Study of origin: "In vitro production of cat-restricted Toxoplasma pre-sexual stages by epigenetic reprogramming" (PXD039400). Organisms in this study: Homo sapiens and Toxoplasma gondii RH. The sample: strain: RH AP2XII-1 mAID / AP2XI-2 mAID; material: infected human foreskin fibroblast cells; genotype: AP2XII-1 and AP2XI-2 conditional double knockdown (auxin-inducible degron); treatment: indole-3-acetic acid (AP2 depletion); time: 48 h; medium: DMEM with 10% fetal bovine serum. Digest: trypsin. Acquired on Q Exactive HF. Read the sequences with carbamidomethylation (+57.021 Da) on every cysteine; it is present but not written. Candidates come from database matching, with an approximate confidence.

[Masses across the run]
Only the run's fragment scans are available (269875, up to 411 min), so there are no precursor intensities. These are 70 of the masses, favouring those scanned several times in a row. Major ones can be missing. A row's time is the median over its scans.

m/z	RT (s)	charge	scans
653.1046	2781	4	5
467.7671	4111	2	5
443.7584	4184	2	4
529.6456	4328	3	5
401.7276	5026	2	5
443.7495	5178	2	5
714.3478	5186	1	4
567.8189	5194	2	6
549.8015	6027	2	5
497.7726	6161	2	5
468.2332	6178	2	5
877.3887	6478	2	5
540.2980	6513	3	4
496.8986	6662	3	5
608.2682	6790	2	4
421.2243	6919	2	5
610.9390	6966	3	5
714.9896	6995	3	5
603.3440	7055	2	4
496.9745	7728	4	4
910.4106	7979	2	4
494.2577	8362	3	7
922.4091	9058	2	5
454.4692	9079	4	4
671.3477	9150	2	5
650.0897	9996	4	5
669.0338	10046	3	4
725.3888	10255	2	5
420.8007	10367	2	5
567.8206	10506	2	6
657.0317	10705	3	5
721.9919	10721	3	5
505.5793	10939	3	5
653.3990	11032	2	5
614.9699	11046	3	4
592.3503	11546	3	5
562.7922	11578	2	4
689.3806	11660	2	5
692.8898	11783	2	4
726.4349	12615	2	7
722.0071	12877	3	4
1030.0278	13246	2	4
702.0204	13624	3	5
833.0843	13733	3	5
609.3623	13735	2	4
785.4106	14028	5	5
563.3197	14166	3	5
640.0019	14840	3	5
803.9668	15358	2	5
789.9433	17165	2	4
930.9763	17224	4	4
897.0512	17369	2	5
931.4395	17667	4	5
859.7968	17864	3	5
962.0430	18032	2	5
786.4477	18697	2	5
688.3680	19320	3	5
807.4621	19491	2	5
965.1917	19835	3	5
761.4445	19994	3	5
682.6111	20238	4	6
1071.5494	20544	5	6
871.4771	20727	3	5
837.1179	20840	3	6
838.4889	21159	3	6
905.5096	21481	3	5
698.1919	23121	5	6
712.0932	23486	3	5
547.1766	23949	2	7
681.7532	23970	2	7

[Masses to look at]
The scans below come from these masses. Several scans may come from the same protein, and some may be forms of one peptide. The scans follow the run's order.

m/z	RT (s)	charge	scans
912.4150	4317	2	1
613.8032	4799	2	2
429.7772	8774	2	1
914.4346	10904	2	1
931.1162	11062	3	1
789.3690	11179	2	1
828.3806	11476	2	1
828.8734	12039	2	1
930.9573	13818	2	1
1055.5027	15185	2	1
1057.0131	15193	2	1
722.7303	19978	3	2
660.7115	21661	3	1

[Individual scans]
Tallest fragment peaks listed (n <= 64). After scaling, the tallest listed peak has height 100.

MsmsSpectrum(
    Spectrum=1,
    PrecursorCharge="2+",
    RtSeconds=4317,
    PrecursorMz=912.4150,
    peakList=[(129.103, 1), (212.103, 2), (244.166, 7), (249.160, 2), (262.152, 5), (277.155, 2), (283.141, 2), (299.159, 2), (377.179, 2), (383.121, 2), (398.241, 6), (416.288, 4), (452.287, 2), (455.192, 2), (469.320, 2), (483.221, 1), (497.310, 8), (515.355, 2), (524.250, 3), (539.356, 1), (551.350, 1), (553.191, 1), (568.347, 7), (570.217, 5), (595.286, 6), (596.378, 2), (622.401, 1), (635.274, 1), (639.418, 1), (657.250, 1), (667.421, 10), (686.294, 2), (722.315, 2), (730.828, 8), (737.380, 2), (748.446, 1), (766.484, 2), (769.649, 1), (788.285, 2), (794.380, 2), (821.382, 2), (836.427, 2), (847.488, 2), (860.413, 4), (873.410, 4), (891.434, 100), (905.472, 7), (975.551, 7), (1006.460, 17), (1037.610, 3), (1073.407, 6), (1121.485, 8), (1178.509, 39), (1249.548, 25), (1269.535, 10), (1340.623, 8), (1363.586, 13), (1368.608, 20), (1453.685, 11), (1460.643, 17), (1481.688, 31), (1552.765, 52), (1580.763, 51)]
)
Proposed sequence: YLSPNAGDDPQAAFDSR
How sure: 0.99
Source protein: Zinc knuckle domain-containing protein (TGVEG_321560, V4ZB18, Toxoplasma gondii)
Identified fragments: {"internal-PN": 212.10, "a2": 249.16, "y2": 262.15, "b2": 277.16, "internal-PNA": 283.14, "y3": 377.18, "internal-PNAGD": 455.19, "y4": 524.25, "internal-PNAGDD": 570.22, "y5": 595.29, "y14-17^2+": 722.32, "y14^2+": 730.83, "y7": 794.38, "y8": 891.43, "y9": 1006.46, "y10": 1121.49, "y11": 1178.51, "y12": 1249.55, "y13": 1363.59, "y14": 1460.64}

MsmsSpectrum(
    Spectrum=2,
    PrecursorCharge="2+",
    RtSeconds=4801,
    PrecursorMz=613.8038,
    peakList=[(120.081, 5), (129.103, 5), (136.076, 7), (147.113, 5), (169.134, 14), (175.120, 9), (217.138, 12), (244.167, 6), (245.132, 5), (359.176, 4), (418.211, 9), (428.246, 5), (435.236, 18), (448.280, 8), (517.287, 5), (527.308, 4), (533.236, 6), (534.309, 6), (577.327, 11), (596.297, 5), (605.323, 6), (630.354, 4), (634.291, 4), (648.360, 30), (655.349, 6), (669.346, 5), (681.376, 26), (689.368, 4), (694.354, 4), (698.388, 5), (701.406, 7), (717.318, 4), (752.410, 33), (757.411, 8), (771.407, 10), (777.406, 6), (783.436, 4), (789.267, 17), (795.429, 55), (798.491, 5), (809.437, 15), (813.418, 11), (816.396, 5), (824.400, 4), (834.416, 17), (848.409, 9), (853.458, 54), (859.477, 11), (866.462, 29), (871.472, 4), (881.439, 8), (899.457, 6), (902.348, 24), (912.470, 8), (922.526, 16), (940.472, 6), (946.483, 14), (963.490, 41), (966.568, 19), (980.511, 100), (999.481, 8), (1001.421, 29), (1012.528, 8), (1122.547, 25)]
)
Proposed sequence: NMQTAFVPYR
How sure: 0.99
Source protein: Zinc knuckle domain-containing protein (TGVEG_321560, V4ZB18, Toxoplasma gondii)
Identified fragments: {"F immonium": 120.08, "Y immonium": 136.08, "y1": 175.12, "y3-17": 418.21, "y3": 435.24, "y4": 534.31, "y5": 681.38, "y6": 752.41, "y7": 853.46}

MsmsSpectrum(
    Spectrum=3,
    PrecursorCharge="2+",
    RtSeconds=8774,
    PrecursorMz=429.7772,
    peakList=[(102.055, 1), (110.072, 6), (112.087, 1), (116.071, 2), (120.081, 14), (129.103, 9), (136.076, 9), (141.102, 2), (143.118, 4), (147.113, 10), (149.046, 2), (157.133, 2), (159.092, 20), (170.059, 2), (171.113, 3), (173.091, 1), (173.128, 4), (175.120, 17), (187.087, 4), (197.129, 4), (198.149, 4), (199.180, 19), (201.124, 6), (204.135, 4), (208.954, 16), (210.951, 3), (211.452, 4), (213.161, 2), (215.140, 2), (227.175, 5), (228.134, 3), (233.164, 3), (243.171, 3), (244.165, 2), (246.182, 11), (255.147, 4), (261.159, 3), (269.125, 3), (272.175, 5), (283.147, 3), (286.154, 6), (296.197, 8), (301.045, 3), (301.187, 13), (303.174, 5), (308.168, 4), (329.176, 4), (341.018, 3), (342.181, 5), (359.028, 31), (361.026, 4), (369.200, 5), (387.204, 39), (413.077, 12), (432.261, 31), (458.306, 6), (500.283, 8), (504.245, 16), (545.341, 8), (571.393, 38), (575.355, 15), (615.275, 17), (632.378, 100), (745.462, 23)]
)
Proposed sequence: ILSLWVK
How sure: 0.99
Source protein: Zinc knuckle domain-containing protein (TGVEG_321560, V4ZB18, Toxoplasma gondii)
Identified fragments: {"y1-18": 129.10, "y1": 147.11, "W immonium": 159.09, "a2": 199.18, "b2": 227.18, "y2": 246.18, "b3-18": 296.20, "internal-SLW": 387.20, "y3": 432.26, "y4": 545.34, "y5": 632.38, "y6": 745.46}

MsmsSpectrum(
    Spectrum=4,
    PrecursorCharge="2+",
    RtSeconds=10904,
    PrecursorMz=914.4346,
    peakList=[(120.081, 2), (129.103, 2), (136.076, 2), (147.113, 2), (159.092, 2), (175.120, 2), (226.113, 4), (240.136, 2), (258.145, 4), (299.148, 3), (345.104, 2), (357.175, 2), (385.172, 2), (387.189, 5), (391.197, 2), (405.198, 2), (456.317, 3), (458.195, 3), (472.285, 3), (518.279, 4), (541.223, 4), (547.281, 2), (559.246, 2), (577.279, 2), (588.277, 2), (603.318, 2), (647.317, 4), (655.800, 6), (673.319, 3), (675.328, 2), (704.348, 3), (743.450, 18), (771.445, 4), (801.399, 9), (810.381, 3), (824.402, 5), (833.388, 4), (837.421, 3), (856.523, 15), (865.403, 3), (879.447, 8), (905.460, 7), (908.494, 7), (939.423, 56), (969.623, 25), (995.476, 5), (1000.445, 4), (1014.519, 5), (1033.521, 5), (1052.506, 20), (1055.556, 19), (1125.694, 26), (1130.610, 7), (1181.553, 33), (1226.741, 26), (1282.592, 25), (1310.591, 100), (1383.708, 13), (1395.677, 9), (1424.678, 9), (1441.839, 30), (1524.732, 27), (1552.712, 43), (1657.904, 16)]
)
Proposed sequence: IRDFYEDLEEIEEK
How sure: 0.99
Source protein: Zinc knuckle domain-containing protein (TGVEG_321560, V4ZB18, Toxoplasma gondii)
Identified fragments: {"F immonium": 120.08, "y1-18": 129.10, "Y immonium": 136.08, "y1": 147.11, "y2-18": 258.15, "y3-18": 387.19, "y3": 405.20, "y4": 518.28, "y5": 647.32, "b10^2+": 655.80, "b6": 824.40, "b7": 939.42, "b8": 1052.51, "b9": 1181.55, "a10": 1282.59, "b10": 1310.59, "a12": 1524.73, "b12": 1552.71}

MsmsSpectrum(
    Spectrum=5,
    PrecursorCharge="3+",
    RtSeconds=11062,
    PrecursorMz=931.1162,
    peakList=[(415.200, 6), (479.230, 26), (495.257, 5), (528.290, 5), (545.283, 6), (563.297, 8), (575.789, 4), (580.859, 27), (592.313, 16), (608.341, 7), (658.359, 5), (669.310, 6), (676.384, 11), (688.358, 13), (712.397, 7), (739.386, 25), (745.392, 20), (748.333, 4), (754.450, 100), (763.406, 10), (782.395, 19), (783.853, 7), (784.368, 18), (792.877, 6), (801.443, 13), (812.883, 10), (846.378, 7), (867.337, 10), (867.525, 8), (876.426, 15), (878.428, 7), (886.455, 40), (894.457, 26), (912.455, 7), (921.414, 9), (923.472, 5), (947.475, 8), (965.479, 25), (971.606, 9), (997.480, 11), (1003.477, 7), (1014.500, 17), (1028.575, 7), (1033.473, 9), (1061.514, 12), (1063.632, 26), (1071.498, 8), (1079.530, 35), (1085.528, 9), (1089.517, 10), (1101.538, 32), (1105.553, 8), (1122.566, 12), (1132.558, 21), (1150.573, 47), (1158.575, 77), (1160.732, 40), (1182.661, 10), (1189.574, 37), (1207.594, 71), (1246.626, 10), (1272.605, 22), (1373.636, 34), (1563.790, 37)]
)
Proposed sequence: HTGPGILSMANAGPNTNGSQFFICTAK
How sure: 0.99
Source protein: Peptidyl-prolyl cis-trans isomerase A (PPIA, P62937, Homo sapiens)
Identified fragments: {"y4": 479.23, "b6-18": 545.28, "b6": 563.30, "b12^2+": 575.79, "y5": 592.31, "b7-18": 658.36, "b7": 676.38, "y6": 739.39, "b8-18": 745.39, "b8": 763.41, "y14-17^2+": 784.37, "y14^2+": 792.88, "y15-17^2+": 812.88, "b9-18": 876.43, "y7": 886.46, "b9": 894.46, "b10-18": 947.48, "b10": 965.48, "y8-17": 997.48, "y8": 1014.50, "b11-18": 1061.51, "b11": 1079.53, "y9": 1101.54, "b12-18": 1132.56, "b12": 1150.57, "y10": 1158.58, "b13-18": 1189.57, "b13": 1207.59, "y11": 1272.61, "y12": 1373.64}

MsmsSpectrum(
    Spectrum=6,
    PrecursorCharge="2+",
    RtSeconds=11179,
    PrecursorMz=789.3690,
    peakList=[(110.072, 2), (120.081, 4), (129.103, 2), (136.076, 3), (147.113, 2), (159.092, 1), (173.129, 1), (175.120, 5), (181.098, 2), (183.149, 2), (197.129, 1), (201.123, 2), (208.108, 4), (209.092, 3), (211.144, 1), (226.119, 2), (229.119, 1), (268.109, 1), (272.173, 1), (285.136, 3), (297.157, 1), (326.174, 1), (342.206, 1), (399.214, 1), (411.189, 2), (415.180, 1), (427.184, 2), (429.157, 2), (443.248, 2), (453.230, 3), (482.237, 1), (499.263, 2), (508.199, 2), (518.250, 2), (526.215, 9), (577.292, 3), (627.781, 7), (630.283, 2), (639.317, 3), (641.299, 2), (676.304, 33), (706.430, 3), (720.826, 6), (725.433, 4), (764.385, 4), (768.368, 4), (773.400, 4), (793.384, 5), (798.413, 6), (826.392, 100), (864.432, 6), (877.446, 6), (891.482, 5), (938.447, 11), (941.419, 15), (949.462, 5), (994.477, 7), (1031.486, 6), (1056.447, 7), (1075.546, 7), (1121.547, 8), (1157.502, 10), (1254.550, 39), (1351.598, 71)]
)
Proposed sequence: QPPPTDDPFEMFR via the M+1 peak
How sure: 0.90
Source protein: Zinc knuckle domain-containing protein (TGVEG_321560, V4ZB18, Toxoplasma gondii)
Identified fragments: {"F immonium": 120.08, "y1": 175.12, "b2-18": 208.11, "b2-17": 209.09, "b2": 226.12, "internal-PPTD": 411.19, "y3": 453.23, "internal-PPTDD": 526.22, "y10^2+": 627.78, "y11^2+": 676.30, "y6": 826.39, "y7": 941.42, "y8": 1056.45, "y9": 1157.50, "y10": 1254.55, "y11": 1351.60}

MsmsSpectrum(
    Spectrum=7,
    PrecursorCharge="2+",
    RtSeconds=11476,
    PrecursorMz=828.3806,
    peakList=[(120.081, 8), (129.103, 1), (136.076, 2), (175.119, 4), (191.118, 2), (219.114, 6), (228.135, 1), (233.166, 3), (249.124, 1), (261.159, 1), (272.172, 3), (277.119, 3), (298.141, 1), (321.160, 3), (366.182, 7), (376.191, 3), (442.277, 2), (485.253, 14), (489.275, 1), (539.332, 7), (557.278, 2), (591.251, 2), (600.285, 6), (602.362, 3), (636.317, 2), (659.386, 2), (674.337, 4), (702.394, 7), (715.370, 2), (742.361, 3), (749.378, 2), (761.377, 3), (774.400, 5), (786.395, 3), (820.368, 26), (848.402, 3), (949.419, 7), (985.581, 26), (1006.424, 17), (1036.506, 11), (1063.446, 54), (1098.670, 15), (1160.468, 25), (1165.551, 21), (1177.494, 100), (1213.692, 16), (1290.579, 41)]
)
Proposed sequence: FAFINGGEGYDYFR
How sure: 0.99
Source protein: Zinc knuckle domain-containing protein (TGVEG_321560, V4ZB18, Toxoplasma gondii)
Identified fragments: {"F immonium": 120.08, "Y immonium": 136.08, "y1": 175.12, "a2": 191.12, "b2": 219.11, "internal-IN": 228.14, "internal-FI-28": 233.17, "internal-FI": 261.16, "b3": 366.18, "y3": 485.25, "y4": 600.29, "y6": 820.37, "y7": 949.42, "y8": 1006.42, "y9": 1063.45, "y10-17": 1160.47, "y10": 1177.49, "y11": 1290.58}

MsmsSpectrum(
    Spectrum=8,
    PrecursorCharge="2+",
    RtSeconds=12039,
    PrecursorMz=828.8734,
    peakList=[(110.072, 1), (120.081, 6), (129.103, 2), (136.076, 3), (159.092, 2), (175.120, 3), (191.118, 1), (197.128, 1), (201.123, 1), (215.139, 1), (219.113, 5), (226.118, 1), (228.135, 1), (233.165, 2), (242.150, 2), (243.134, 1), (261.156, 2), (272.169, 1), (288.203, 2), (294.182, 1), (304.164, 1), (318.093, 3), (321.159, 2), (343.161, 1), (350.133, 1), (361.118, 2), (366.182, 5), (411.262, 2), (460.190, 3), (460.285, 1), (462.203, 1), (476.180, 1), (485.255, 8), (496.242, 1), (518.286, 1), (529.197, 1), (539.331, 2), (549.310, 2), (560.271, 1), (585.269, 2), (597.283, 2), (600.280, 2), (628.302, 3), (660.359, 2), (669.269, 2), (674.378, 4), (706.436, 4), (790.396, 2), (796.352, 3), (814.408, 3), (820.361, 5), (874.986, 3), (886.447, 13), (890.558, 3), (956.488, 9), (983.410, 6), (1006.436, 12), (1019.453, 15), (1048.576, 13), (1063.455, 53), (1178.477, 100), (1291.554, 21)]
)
Compared with scan 7, the neutral mass is about 0.99 Da heavier. Shared peaks include that scan's b2, b3, y1, y3, y4, y6, y8 and y9. Shifted by that mass: that scan's y10 to 1178.48, y11 to 1291.55.
Proposed sequence: FAFIN(deam)GGEGYDYFR
How sure: 0.90
Source protein: Zinc knuckle domain-containing protein (TGVEG_321560, V4ZB18, Toxoplasma gondii)
Identified fragments: {"F immonium": 120.08, "Y immonium": 136.08, "y1": 175.12, "a2": 191.12, "b2": 219.11, "internal-IN(deam)GG": 343.16, "internal-EGY": 350.13, "b3": 366.18, "y3": 485.26, "y4": 600.28, "y6": 820.36, "y8": 1006.44, "y9": 1063.46, "y10": 1178.48, "y11": 1291.55}

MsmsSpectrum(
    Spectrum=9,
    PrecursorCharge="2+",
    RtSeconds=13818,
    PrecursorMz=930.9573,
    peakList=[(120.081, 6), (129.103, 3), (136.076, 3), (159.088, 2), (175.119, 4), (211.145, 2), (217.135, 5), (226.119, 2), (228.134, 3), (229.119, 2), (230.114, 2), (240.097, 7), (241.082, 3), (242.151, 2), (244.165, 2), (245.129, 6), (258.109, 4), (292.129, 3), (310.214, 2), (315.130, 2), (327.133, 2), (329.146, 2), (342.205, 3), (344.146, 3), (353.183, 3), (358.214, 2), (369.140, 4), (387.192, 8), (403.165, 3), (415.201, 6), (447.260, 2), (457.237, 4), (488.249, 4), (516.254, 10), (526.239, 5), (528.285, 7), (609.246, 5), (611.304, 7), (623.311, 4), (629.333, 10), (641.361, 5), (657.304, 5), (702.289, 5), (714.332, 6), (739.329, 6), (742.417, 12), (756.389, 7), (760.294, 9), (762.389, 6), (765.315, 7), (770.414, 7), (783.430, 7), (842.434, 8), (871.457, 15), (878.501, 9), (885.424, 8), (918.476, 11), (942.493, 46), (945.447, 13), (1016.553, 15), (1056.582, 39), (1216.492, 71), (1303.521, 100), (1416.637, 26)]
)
Proposed sequence: not identified

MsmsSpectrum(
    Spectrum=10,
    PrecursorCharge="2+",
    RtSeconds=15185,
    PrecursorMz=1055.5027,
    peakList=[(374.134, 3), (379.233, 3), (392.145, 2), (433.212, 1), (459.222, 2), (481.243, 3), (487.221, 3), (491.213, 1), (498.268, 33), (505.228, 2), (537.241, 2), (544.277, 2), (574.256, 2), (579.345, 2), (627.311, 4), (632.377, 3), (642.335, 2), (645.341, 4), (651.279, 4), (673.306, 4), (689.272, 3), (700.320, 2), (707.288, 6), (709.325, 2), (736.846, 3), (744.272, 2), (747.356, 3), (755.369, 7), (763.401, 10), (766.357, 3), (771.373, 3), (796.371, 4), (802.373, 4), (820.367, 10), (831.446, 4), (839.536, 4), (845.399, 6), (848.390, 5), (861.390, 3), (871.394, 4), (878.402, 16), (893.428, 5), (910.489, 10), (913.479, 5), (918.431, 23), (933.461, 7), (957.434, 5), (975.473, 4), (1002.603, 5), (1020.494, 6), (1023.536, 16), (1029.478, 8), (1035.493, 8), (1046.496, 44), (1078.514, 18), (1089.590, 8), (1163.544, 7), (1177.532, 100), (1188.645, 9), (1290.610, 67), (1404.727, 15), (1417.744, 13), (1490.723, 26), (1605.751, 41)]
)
Proposed sequence: EFDIDSLIMQYQEPPER
How sure: 0.90
Source protein: Zinc knuckle domain-containing protein (TGVEG_321560, V4ZB18, Toxoplasma gondii)
Identified fragments: {"b3-18": 374.13, "b3": 392.15, "y4-17": 481.24, "b4-18": 487.22, "internal-FDID": 491.21, "y4": 498.27, "b4": 505.23, "y5": 627.31, "b6-18": 689.27, "b6": 707.29, "y6": 755.37, "b7-18": 802.37, "b7": 820.37, "y7": 918.43, "b8": 933.46, "y8-17": 1029.48, "y8": 1046.50, "y9": 1177.53, "y10": 1290.61, "y12": 1490.72, "y13": 1605.75}

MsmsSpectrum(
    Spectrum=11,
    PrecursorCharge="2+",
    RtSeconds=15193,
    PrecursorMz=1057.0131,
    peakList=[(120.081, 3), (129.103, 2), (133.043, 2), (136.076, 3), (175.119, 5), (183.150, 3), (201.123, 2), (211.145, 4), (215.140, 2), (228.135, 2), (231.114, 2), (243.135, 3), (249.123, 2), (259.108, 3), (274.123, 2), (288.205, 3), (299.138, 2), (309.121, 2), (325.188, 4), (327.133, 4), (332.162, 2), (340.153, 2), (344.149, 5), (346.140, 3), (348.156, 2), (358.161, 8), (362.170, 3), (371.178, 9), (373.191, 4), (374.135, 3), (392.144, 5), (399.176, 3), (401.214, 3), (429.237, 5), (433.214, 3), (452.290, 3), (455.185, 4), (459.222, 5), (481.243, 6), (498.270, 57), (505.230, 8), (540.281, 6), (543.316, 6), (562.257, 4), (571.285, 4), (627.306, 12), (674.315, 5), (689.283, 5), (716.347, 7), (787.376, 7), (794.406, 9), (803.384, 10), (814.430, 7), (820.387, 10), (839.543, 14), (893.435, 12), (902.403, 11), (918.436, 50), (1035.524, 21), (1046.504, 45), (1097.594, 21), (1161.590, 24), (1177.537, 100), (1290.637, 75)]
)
Proposed sequence: EFDIDSLIMQYQEPPER via the M+3 peak
How sure: 0.90
Source protein: Zinc knuckle domain-containing protein (TGVEG_321560, V4ZB18, Toxoplasma gondii)
Identified fragments: {"F immonium": 120.08, "Y immonium": 136.08, "y1": 175.12, "internal-SL": 201.12, "a2": 249.12, "b2-18": 259.11, "internal-DID": 344.15, "internal-IMQ": 373.19, "b3-18": 374.14, "b3": 392.14, "y3": 401.21, "internal-IDSL": 429.24, "y4-17": 481.24, "y4": 498.27, "b4": 505.23, "y5": 627.31, "b6-18": 689.28, "y13^2+": 803.38, "b7": 820.39, "y7": 918.44, "y8": 1046.50, "y9": 1177.54, "y10": 1290.64}

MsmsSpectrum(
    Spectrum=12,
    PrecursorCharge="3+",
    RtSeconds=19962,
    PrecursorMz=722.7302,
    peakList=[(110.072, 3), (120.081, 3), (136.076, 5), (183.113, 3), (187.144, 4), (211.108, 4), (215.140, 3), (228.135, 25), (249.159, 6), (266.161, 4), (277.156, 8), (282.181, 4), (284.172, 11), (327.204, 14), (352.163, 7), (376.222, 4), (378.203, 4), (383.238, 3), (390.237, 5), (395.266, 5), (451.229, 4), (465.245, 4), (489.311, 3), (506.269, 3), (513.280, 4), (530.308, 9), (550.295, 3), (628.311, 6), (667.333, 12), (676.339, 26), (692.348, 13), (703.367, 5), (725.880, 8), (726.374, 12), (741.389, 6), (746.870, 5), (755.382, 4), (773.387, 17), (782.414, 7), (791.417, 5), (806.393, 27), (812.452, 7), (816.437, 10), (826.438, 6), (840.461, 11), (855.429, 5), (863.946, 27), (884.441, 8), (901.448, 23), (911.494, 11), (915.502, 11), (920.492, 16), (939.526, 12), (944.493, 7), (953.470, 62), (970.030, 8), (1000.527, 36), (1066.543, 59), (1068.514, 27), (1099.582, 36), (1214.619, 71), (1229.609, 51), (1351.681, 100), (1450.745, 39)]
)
Proposed sequence: LNVLYLVHDVVQNEFVHK
How sure: 0.99
Source protein: Zinc knuckle domain-containing protein (TGVEG_321560, V4ZB18, Toxoplasma gondii)
Identified fragments: {"H immonium": 110.07, "F immonium": 120.08, "Y immonium": 136.08, "b2-17": 211.11, "b2": 228.14, "internal-LY-28": 249.16, "y2-18": 266.16, "internal-LY": 277.16, "y2": 284.17, "b3": 327.20, "internal-VHD": 352.16, "internal-VLY": 376.22, "y3": 383.24, "internal-LYL": 390.24, "y7^2+": 451.23, "internal-LVHD": 465.25, "y4-17": 513.28, "y4": 530.31, "y9^2+": 550.30, "y11-18^2+": 667.33, "y11^2+": 676.34, "y12^2+": 725.88, "y6-18": 755.38, "y6": 773.39, "y13^2+": 782.41, "y14-17^2+": 855.43, "y14^2+": 863.95, "y7-17": 884.44, "y7": 901.45, "y15-18^2+": 911.49, "y15^2+": 920.49, "y16^2+": 970.03, "y8": 1000.53, "y9": 1099.58, "y10": 1214.62, "y11": 1351.68, "y12": 1450.75}

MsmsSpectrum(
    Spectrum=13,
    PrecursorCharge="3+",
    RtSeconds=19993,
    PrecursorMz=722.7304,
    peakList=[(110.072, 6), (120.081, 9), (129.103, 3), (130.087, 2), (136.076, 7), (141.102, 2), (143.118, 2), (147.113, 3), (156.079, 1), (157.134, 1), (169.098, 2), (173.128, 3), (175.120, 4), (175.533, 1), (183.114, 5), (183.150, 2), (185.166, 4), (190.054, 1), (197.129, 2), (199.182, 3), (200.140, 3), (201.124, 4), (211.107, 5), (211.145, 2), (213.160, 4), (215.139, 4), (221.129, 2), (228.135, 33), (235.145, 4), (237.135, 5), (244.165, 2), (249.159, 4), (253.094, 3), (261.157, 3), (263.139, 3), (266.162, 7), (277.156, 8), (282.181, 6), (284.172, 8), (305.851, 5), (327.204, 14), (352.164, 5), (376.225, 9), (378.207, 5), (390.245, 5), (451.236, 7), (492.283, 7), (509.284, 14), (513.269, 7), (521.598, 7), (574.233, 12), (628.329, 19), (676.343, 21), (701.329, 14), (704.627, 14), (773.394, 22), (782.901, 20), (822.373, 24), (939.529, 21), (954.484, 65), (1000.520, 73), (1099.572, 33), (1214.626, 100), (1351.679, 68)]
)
Same precursor as scan 12. The peaks in common include that scan's y2, y6, y7^2+, y8, y9, y10, y11 and y11^2+.
Proposed sequence: LNVLYLVHDVVQNEFVHK
How sure: 0.99
Source protein: Zinc knuckle domain-containing protein (TGVEG_321560, V4ZB18, Toxoplasma gondii)
Identified fragments: {"H immonium": 110.07, "F immonium": 120.08, "y1-18": 129.10, "y1-17": 130.09, "Y immonium": 136.08, "y1": 147.11, "internal-VL-28": 185.17, "a2": 200.14, "b2-17": 211.11, "internal-VL": 213.16, "b2": 228.14, "internal-VH": 237.14, "internal-LY-28": 249.16, "internal-HD": 253.09, "y2-18": 266.16, "internal-LY": 277.16, "y2": 284.17, "b3": 327.20, "internal-VHD": 352.16, "internal-VLY": 376.23, "y7^2+": 451.24, "y11^2+": 676.34, "y6": 773.39, "y8": 1000.52, "y9": 1099.57, "y10": 1214.63, "y11": 1351.68}

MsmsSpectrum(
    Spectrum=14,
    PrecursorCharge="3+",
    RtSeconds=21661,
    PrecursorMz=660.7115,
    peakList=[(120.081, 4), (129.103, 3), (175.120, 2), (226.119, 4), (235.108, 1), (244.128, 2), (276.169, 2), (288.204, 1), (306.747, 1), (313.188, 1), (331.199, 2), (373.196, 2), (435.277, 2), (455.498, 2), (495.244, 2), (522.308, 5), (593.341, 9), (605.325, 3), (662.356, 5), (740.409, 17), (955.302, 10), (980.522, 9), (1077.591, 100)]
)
Proposed sequence: GSVLISAFKPYLVWMLR
How sure: 0.90
Source protein: Zinc knuckle domain-containing protein (TGVEG_321560, V4ZB18, Toxoplasma gondii)
Identified fragments: {"F immonium": 120.08, "y1": 175.12, "b3-18": 226.12, "b3": 244.13, "internal-FK": 276.17, "y2": 288.20, "y4": 605.33, "y7": 980.52, "y8": 1077.59}

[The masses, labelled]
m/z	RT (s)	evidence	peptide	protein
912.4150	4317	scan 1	YLSPNAGDDPQAAFDSR	Zinc knuckle domain-containing protein (V4ZB18)
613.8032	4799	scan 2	NMQTAFVPYR	Zinc knuckle domain-containing protein (V4ZB18)
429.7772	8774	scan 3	ILSLWVK	Zinc knuckle domain-containing protein (V4ZB18)
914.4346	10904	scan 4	IRDFYEDLEEIEEK	Zinc knuckle domain-containing protein (V4ZB18)
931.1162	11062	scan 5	HTGPGILSMANAGPNTNGSQFFICTAK	PPIA
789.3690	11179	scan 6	QPPPTDDPFEMFR via the M+1 peak	Zinc knuckle domain-containing protein (V4ZB18)
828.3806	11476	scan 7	FAFINGGEGYDYFR	Zinc knuckle domain-containing protein (V4ZB18)
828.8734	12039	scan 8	FAFIN(deam)GGEGYDYFR	Zinc knuckle domain-containing protein (V4ZB18)
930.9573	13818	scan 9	not assigned	-
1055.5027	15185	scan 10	EFDIDSLIMQYQEPPER	Zinc knuckle domain-containing protein (V4ZB18)
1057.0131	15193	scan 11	EFDIDSLIMQYQEPPER via the M+3 peak	Zinc knuckle domain-containing protein (V4ZB18)
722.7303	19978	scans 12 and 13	LNVLYLVHDVVQNEFVHK	Zinc knuckle domain-containing protein (V4ZB18)
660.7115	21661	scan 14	GSVLISAFKPYLVWMLR	Zinc knuckle domain-containing protein (V4ZB18)

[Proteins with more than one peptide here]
- Scans 1, 2, 3, 4, 6, 7, 8, 10, 11, 12, 13 and 14: 9 peptides of Zinc knuckle domain-containing protein (TGVEG_321560, V4ZB18, Toxoplasma gondii). These scans cover residues 214-227, 266-282, 348-365, 367-383, 402-408, 432-448, 535-544, 569-582 and 707-719 of its 770 residues.